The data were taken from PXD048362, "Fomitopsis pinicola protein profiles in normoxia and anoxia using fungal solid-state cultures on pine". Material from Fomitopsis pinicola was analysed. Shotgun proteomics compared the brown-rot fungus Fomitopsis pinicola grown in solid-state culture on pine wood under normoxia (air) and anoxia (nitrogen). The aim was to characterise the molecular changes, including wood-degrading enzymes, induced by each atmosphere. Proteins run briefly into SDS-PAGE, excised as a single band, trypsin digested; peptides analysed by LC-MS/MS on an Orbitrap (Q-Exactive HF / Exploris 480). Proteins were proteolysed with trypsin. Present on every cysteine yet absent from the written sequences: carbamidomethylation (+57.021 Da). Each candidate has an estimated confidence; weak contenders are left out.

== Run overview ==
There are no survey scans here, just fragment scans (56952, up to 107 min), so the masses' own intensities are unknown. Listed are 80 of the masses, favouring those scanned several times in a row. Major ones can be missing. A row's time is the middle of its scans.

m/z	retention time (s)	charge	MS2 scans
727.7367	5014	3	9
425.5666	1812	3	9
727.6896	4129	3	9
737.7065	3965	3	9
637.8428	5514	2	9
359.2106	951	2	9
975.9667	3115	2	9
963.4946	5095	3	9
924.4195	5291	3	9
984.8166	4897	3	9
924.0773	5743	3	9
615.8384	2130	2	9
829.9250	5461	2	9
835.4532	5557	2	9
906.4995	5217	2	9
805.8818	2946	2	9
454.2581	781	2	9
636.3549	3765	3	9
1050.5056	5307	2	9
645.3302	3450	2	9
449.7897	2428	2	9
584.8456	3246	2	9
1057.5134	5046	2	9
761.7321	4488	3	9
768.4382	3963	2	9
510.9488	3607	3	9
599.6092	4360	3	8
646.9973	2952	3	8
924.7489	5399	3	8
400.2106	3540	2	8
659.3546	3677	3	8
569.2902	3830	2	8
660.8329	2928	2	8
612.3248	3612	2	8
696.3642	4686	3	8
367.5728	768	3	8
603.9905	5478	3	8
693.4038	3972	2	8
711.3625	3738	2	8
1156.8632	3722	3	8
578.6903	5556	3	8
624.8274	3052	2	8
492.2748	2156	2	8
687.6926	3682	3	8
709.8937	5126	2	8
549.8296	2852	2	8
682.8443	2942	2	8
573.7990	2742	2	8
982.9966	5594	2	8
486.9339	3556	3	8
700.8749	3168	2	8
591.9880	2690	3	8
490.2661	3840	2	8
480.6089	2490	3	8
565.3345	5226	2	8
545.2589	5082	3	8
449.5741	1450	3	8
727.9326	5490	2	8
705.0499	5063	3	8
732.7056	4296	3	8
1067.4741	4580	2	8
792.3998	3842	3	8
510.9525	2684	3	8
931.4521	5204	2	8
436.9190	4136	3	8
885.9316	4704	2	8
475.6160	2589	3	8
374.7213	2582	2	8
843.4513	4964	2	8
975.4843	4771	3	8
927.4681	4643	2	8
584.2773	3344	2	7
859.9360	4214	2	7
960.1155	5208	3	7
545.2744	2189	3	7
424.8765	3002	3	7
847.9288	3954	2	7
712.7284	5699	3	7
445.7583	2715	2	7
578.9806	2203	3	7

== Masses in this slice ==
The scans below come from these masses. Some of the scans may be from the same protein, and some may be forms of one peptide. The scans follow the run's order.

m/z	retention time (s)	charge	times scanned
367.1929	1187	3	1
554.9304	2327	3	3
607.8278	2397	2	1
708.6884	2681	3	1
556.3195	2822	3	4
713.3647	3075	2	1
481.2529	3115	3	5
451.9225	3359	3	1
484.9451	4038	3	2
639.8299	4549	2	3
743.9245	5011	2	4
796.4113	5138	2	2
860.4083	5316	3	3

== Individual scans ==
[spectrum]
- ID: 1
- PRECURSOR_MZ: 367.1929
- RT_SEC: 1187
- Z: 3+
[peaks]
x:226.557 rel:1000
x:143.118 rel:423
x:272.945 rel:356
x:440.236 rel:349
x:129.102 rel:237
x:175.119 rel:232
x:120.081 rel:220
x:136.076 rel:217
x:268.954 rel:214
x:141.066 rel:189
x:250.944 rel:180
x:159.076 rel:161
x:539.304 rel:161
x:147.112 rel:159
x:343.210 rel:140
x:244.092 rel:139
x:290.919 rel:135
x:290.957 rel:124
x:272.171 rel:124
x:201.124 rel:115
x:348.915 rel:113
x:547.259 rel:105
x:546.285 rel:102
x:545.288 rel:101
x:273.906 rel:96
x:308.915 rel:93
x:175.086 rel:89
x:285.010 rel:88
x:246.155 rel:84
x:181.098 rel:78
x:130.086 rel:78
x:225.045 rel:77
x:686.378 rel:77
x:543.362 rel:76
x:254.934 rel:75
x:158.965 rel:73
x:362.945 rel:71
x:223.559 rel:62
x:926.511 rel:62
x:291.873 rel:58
First choice: AVENFVGHAR
Estimated confidence: almost certain
Also possible: none
From: peptidylprolyl isomerase (FOMPIDRAFT_1045363, S8EJK1, Fomitopsis schrenkii)
Annotated peaks:
| m/z | ion |
|---|---|
| 120.08 | imm. F |
| 143.12 | a2 |
| 175.12 | y1 |
| 246.16 | y2 |
| 440.24 | y4 |
| 539.30 | y5 |
| 686.38 | y6 |

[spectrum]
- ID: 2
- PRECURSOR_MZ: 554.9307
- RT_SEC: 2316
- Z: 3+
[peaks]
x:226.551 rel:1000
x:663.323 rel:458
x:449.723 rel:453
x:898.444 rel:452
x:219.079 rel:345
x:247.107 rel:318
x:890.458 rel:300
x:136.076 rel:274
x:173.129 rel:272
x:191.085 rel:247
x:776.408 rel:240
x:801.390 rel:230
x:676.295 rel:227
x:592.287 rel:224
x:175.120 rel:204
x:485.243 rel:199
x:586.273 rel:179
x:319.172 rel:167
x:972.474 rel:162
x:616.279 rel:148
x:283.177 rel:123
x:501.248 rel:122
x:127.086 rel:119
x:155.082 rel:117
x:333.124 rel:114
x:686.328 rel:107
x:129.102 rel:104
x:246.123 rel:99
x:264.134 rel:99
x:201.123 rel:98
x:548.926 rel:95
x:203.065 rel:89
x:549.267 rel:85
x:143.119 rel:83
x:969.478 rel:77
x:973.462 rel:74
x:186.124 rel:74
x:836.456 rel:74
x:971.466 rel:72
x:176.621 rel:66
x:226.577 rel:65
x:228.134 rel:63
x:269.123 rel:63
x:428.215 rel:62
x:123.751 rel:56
First choice: QYSLSDAPGKDYYR
Estimated confidence: almost certain
Also possible: none
From: nitric oxide dioxygenase (FOMPIDRAFT_1133164, S8DUY9, Fomitopsis schrenkii)
Annotated peaks:
| m/z | ion |
|---|---|
| 136.08 | imm. Y |
| 175.12 | y1 |
| 264.13 | a2 |
| 283.18 | int PGK |
| 449.72 | y7++ |
| 485.24 | y8++ |
| 501.25 | y3 |
| 548.93 | prec-H2O+++ |
| 586.27 | y10++ |
| 616.28 | y4 |
| 676.30 | b6-H2O |
| 686.33 | y12++ |
| 801.39 | y6 |
| 898.44 | y7 |
| 969.48 | y8 |

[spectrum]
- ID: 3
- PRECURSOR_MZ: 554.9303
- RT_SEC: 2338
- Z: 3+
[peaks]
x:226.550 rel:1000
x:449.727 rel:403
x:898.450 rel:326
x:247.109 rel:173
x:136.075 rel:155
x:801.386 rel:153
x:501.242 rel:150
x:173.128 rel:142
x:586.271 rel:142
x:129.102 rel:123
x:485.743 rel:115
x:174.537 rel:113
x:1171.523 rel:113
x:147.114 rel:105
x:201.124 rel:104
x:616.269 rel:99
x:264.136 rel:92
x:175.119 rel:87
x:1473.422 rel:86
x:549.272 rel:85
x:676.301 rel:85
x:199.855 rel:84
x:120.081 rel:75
Same precursor as scan 2 and at about the same time. Recurring here: scan 2's y1, y3, y4, y6, y7, y7++ and y10++.
First choice: QYSLSDAPGKDYYR
Estimated confidence: highly likely
Also possible: none
From: nitric oxide dioxygenase (FOMPIDRAFT_1133164, S8DUY9, Fomitopsis schrenkii)
Annotated peaks:
| m/z | ion |
|---|---|
| 136.08 | imm. Y |
| 173.13 | int SL-CO |
| 175.12 | y1 |
| 201.12 | int SL |
| 264.14 | a2 |
| 449.73 | y7++ |
| 501.24 | y3 |
| 586.27 | y10++ |
| 616.27 | y4 |
| 676.30 | b6-H2O |
| 801.39 | y6 |
| 898.45 | y7 |
| 1171.52 | y10 |

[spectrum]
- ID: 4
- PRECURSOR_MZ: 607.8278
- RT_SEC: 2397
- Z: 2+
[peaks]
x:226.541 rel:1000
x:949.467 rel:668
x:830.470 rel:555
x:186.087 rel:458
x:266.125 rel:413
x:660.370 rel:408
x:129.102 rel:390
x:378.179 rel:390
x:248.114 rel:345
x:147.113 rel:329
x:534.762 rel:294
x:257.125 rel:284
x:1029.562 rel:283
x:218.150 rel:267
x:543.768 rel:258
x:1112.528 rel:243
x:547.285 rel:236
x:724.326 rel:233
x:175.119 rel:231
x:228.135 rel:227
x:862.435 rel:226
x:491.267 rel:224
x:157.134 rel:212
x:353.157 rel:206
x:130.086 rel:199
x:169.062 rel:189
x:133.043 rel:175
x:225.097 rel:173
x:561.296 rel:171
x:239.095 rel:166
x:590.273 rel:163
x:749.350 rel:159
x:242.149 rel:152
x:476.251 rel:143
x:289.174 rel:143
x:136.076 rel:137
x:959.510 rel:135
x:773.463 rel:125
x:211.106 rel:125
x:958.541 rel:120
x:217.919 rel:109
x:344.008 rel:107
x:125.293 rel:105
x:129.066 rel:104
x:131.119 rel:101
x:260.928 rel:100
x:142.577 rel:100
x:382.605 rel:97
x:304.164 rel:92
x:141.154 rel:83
First choice: GQAQGLLAVSDR
Estimated confidence: almost certain
Also possible: none
From: peptidylprolyl isomerase (FOMPIDRAFT_1045363, S8EJK1, Fomitopsis schrenkii)
Annotated peaks:
| m/z | ion |
|---|---|
| 169.06 | b2-NH3 |
| 175.12 | y1 |
| 186.09 | b2 |
| 257.13 | b3 |
| 476.25 | y4 |
| 547.29 | y5 |
| 660.37 | y6 |
| 773.46 | y7 |
| 830.47 | y8 |
| 958.54 | y9 |
| 1029.56 | y10 |

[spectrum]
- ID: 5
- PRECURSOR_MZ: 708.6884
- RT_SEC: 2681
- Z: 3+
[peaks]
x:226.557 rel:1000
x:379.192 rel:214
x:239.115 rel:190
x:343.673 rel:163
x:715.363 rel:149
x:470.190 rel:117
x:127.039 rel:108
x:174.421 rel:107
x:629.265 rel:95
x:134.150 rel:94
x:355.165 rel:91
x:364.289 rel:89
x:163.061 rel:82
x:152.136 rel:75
First choice: THPNVHAVFFTSAPAADDVK
Estimated confidence: about even
Also possible: none
From: nitric oxide dioxygenase (FOMPIDRAFT_1133164, S8DUY9, Fomitopsis schrenkii), if the peptide is right
Annotated peaks:
| m/z | ion |
|---|---|
| 239.12 | b2 |
| 343.67 | b6++ |
| 379.19 | b7++ |
| 470.19 | int PAADD |
| 715.36 | y7 |

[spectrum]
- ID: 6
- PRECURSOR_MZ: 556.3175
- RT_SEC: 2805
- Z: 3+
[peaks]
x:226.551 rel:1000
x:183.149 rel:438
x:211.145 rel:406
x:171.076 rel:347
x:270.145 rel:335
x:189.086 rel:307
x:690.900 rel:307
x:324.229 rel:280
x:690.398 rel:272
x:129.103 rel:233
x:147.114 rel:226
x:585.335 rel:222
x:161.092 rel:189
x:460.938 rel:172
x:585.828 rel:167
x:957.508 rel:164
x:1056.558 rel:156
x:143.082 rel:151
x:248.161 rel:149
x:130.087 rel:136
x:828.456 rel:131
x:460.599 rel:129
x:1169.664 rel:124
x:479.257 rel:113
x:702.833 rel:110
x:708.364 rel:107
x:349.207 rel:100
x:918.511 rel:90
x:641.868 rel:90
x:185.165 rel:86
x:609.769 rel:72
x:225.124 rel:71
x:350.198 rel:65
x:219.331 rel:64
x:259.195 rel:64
First choice: STVPILVEHGTAITTK
Estimated confidence: almost certain
Also possible: none
From: nitric oxide dioxygenase (FOMPIDRAFT_1133164, S8DUY9, Fomitopsis schrenkii)
Annotated peaks:
| m/z | ion |
|---|---|
| 129.10 | y1-H2O |
| 130.09 | y1-NH3 |
| 147.11 | y1 |
| 161.09 | a2 |
| 171.08 | b2-H2O |
| 183.15 | int PI-CO |
| 189.09 | b2 |
| 211.15 | int PI |
| 248.16 | y2 |
| 270.15 | b3-H2O |
| 324.23 | int PIL |
| 349.21 | y3 |
| 460.60 | y13+++ |
| 460.94 | y13+++ M+1 |
| 479.26 | y9++ |
| 585.34 | y11++ |
| 641.87 | y12++ |
| 690.40 | y13++ |
| 690.90 | y13++ M+1 |
| 828.46 | y8 |
| 957.51 | y9 |
| 1056.56 | y10 |
| 1169.66 | y11 |

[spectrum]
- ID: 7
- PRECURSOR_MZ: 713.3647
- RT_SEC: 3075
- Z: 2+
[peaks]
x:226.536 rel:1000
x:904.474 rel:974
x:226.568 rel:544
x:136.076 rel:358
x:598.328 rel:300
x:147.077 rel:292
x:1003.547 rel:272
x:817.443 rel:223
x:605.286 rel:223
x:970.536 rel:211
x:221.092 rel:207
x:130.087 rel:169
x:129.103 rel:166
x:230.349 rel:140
First choice: YGTTVSESALEIR
Estimated confidence: highly likely
Also possible: none
From: Uncharacterized protein (FOMPIDRAFT_1113233, S8EHB1, Fomitopsis schrenkii)
Annotated peaks:
| m/z | ion |
|---|---|
| 136.08 | imm. Y |
| 221.09 | b2 |
| 817.44 | y7 |
| 904.47 | y8 |
| 1003.55 | y9 |

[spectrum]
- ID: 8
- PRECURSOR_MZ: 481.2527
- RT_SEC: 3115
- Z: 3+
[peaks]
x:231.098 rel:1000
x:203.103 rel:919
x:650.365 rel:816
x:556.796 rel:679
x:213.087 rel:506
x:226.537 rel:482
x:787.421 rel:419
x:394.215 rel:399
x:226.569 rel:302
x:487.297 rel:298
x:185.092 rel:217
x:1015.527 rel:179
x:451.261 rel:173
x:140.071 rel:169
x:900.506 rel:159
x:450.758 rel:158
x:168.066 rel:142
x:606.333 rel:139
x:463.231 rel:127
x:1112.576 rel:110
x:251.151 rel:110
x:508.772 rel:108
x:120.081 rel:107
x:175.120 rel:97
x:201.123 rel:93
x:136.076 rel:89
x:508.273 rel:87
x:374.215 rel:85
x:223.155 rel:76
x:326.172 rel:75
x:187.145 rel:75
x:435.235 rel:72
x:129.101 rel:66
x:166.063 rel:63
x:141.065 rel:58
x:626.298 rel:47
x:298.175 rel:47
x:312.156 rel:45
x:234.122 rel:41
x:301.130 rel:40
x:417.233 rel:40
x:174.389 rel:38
First choice: TEVPDLHYLQAR
Estimated confidence: almost certain
Also possible: none
From: nitric oxide dioxygenase (FOMPIDRAFT_1133164, S8DUY9, Fomitopsis schrenkii)
Annotated peaks:
| m/z | ion |
|---|---|
| 136.08 | imm. Y |
| 175.12 | y1 |
| 203.10 | a2 |
| 213.09 | b2-H2O |
| 223.16 | int LH-CO |
| 231.10 | b2 |
| 251.15 | int LH |
| 301.13 | int HY |
| 312.16 | b3-H2O |
| 326.17 | int EVP |
| 374.22 | y3 |
| 394.22 | y6++ |
| 450.76 | y7++ |
| 451.26 | y7++ M+1 |
| 463.23 | int PDLH |
| 487.30 | y4 |
| 508.27 | y8++ |
| 508.77 | y8++ M+1 |
| 556.80 | y9++ |
| 606.33 | y10++ |
| 626.30 | int PDLHY |
| 650.37 | y5 |
| 787.42 | y6 |
| 900.51 | y7 |
| 1015.53 | y8 |
| 1112.58 | y9 |

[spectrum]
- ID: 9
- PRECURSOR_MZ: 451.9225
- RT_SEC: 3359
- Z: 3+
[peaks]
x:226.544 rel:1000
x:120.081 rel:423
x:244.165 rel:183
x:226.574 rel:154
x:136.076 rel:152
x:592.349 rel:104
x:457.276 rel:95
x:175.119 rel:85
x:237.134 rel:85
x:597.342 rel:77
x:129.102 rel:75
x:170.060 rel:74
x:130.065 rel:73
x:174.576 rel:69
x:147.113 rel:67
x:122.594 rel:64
First choice: VHLELFGTGGVPK
Estimated confidence: highly likely
Also possible: none
From: nitric oxide dioxygenase (FOMPIDRAFT_1133164, S8DUY9, Fomitopsis schrenkii)
Annotated peaks:
| m/z | ion |
|---|---|
| 120.08 | imm. F |
| 129.10 | y1-H2O |
| 147.11 | y1 |
| 237.13 | b2 |
| 244.17 | y2 |
| 457.28 | y5 |
| 592.35 | b5 |
| 597.34 | y7-H2O |

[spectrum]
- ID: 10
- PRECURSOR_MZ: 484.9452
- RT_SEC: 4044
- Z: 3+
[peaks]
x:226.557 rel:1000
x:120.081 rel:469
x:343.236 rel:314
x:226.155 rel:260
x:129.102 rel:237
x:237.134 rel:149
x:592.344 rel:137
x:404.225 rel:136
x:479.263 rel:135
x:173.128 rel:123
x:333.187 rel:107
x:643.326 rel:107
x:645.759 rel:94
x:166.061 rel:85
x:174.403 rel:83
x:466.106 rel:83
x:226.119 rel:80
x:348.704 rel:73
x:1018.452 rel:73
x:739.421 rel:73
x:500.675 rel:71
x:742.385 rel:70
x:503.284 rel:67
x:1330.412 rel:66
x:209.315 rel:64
Relative to scan 9, the neutral mass is about 99.07 Da heavier. The peaks in common include scan 9's b2 and b5. Shifted by that mass: scan 9's y2 to 343.24 (y3 here).
First choice: VHLELFGTGGVPKV
Estimated confidence: highly likely
Also possible: none
From: nitric oxide dioxygenase (FOMPIDRAFT_1133164, S8DUY9, Fomitopsis schrenkii)
Annotated peaks:
| m/z | ion |
|---|---|
| 120.08 | imm. F |
| 237.13 | b2 |
| 343.24 | y3 |
| 348.70 | y8-H2O++ |
| 479.26 | b4 |
| 592.34 | b5 |
| 739.42 | b6 |

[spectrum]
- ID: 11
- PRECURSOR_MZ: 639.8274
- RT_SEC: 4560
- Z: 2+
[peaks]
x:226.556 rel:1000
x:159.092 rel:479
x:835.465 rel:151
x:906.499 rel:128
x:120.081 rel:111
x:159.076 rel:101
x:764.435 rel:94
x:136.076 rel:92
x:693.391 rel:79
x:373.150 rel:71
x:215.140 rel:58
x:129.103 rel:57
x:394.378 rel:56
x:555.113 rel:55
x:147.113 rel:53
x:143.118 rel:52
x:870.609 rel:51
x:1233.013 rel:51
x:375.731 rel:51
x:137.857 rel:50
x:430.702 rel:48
First choice: DAWAAAYAQLAK
Estimated confidence: highly likely
Also possible: none
From: nitric oxide dioxygenase (FOMPIDRAFT_1133164, S8DUY9, Fomitopsis schrenkii)
Annotated peaks:
| m/z | ion |
|---|---|
| 129.10 | y1-H2O |
| 136.08 | imm. Y |
| 147.11 | y1 |
| 159.08 | a2 |
| 159.09 | imm. W |
| 373.15 | b3 |
| 693.39 | y6 |
| 764.44 | y7 |
| 835.47 | y8 |
| 906.50 | y9 |

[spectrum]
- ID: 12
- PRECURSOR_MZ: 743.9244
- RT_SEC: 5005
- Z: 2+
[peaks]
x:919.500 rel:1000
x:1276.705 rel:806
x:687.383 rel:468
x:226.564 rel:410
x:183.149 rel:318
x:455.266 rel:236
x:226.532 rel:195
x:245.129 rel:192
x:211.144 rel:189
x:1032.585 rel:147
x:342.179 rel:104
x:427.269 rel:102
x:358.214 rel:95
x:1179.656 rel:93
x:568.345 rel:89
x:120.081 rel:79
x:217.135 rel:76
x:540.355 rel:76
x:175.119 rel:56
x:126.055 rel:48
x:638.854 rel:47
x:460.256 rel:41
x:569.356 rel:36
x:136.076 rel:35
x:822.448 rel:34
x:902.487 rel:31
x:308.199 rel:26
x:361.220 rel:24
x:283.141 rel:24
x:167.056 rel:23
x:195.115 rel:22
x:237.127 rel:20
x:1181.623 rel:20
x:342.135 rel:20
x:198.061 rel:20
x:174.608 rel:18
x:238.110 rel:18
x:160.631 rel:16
First choice: LPPFLPGQYISVR
Estimated confidence: almost certain
Also possible: none
From: nitric oxide dioxygenase (FOMPIDRAFT_1133164, S8DUY9, Fomitopsis schrenkii)
Annotated peaks:
| m/z | ion |
|---|---|
| 120.08 | imm. F |
| 136.08 | imm. Y |
| 175.12 | y1 |
| 183.15 | a2 |
| 211.14 | b2 |
| 217.14 | int PF-CO |
| 245.13 | int PF |
| 283.14 | int PGQ |
| 308.20 | b3 |
| 342.18 | int PPF |
| 358.21 | int PFL |
| 361.22 | y3 |
| 427.27 | a4 |
| 455.27 | b4 |
| 460.26 | y8++ |
| 540.36 | a5 |
| 568.35 | b5 |
| 638.85 | y11++ |
| 687.38 | y12++ |
| 822.45 | y7 |
| 919.50 | y8 |
| 1032.59 | y9 |
| 1179.66 | y10 |
| 1276.71 | y11 |

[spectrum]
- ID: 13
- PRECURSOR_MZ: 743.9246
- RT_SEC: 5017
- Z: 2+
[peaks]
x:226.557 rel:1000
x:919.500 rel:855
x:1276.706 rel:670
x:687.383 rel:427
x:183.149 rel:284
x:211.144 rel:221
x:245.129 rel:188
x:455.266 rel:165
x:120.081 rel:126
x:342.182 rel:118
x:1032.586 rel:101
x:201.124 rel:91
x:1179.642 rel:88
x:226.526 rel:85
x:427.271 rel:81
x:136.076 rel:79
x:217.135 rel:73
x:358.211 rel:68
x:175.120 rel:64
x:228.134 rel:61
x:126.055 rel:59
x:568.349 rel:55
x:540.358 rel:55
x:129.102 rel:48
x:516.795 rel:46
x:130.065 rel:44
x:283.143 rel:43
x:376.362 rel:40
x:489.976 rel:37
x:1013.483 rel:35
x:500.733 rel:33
The same precursor as scan 12 and at about the same time. Shared peaks include that scan's b2, b4, b5, y1, y8, y9, y11 and y12++.
First choice: LPPFLPGQYISVR
Estimated confidence: almost certain
Also possible: none
From: nitric oxide dioxygenase (FOMPIDRAFT_1133164, S8DUY9, Fomitopsis schrenkii)
Annotated peaks:
| m/z | ion |
|---|---|
| 120.08 | imm. F |
| 136.08 | imm. Y |
| 175.12 | y1 |
| 183.15 | a2 |
| 201.12 | int IS |
| 211.14 | b2 |
| 217.14 | int PF-CO |
| 245.13 | int PF |
| 283.14 | int PGQ |
| 342.18 | int PPF |
| 358.21 | int PFL |
| 427.27 | a4 |
| 455.27 | b4 |
| 516.80 | y9++ |
| 540.36 | a5 |
| 568.35 | b5 |
| 687.38 | y12++ |
| 919.50 | y8 |
| 1032.59 | y9 |
| 1276.71 | y11 |

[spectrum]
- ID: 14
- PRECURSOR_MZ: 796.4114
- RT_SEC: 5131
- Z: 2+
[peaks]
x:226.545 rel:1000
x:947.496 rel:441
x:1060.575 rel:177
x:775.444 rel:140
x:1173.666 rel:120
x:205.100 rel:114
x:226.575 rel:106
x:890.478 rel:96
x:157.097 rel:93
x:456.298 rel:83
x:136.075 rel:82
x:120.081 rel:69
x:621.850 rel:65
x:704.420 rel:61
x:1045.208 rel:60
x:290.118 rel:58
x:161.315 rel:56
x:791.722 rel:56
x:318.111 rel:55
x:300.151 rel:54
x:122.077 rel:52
First choice: TMGELLGDAFTPAIR
Estimated confidence: almost certain
Also possible: none
From: nitric oxide dioxygenase (FOMPIDRAFT_1133164, S8DUY9, Fomitopsis schrenkii)
Annotated peaks:
| m/z | ion |
|---|---|
| 120.08 | imm. F |
| 205.10 | a2 |
| 290.12 | b3 |
| 318.11 | int MGE |
| 456.30 | y4 |
| 704.42 | y6 |
| 775.44 | y7 |
| 890.48 | y8 |
| 947.50 | y9 |
| 1060.58 | y10 |
| 1173.67 | y11 |

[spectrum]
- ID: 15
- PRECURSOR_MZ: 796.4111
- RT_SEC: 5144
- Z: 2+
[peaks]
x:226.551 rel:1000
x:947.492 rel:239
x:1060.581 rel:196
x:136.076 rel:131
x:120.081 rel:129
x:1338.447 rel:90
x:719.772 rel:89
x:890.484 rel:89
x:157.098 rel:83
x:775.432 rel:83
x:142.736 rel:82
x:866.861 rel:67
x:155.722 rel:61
Same precursor as scan 14 and at about the same time. The peaks in common include scan 14's y7, y8, y9 and y10.
First choice: TMGELLGDAFTPAIR
Estimated confidence: highly likely
Also possible: none
From: nitric oxide dioxygenase (FOMPIDRAFT_1133164, S8DUY9, Fomitopsis schrenkii)
Annotated peaks:
| m/z | ion |
|---|---|
| 120.08 | imm. F |
| 775.43 | y7 |
| 890.48 | y8 |
| 947.49 | y9 |
| 1060.58 | y10 |

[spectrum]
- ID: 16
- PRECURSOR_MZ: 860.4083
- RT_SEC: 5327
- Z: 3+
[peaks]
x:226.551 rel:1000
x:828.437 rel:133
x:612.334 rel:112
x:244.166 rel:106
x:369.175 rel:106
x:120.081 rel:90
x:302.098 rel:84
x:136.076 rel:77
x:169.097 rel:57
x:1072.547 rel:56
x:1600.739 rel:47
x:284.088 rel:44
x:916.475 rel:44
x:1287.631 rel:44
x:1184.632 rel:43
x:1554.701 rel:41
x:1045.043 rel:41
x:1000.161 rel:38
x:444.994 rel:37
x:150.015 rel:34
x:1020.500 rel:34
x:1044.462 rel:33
First choice: EGDILQVSHPYGDFFFDPAAEPK
Estimated confidence: about even
Also possible: none
From: nitric oxide dioxygenase (FOMPIDRAFT_1133164, S8DUY9, Fomitopsis schrenkii), if the peptide is right
Annotated peaks:
| m/z | ion |
|---|---|
| 120.08 | imm. F |
| 136.08 | imm. Y |
| 244.17 | y2 |
| 284.09 | b3-H2O |
| 302.10 | b3 |
| 369.18 | int PAAE |
| 612.33 | y6 |
| 1600.74 | y14 |

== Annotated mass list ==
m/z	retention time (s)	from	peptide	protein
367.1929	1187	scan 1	AVENFVGHAR	peptidylprolyl isomerase (S8EJK1)
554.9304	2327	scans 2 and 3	QYSLSDAPGKDYYR	nitric oxide dioxygenase (S8DUY9)
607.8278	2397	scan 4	GQAQGLLAVSDR	peptidylprolyl isomerase (S8EJK1)
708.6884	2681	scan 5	THPNVHAVFFTSAPAADDVK (uncertain)	nitric oxide dioxygenase (S8DUY9), if the peptide is right
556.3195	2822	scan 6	STVPILVEHGTAITTK	nitric oxide dioxygenase (S8DUY9)
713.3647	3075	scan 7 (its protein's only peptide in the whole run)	YGTTVSESALEIR	Uncharacterized protein (S8EHB1) (rests on one peptide)
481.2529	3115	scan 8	TEVPDLHYLQAR	nitric oxide dioxygenase (S8DUY9)
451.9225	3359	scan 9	VHLELFGTGGVPK	nitric oxide dioxygenase (S8DUY9)
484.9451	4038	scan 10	VHLELFGTGGVPKV	nitric oxide dioxygenase (S8DUY9)
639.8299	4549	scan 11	DAWAAAYAQLAK	nitric oxide dioxygenase (S8DUY9)
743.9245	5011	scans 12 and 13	LPPFLPGQYISVR	nitric oxide dioxygenase (S8DUY9)
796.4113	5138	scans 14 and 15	TMGELLGDAFTPAIR	nitric oxide dioxygenase (S8DUY9)
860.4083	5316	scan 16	EGDILQVSHPYGDFFFDPAAEPK (uncertain)	nitric oxide dioxygenase (S8DUY9), if the peptide is right

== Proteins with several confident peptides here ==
- Scans 1 and 4: 2 peptides of peptidylprolyl isomerase (FOMPIDRAFT_1045363, S8EJK1, Fomitopsis schrenkii). These scans cover residues 190-201 and 530-539 of its 660 residues.
- Scans 2, 3, 6, 8, 9, 10, 11, 12, 13, 14 and 15: 8 peptides of nitric oxide dioxygenase (FOMPIDRAFT_1133164, S8DUY9, Fomitopsis schrenkii). These scans cover residues 13-28, 106-132, 179-217 and 403-416 of its 416 residues. Scans 5 and 16 may belong here too.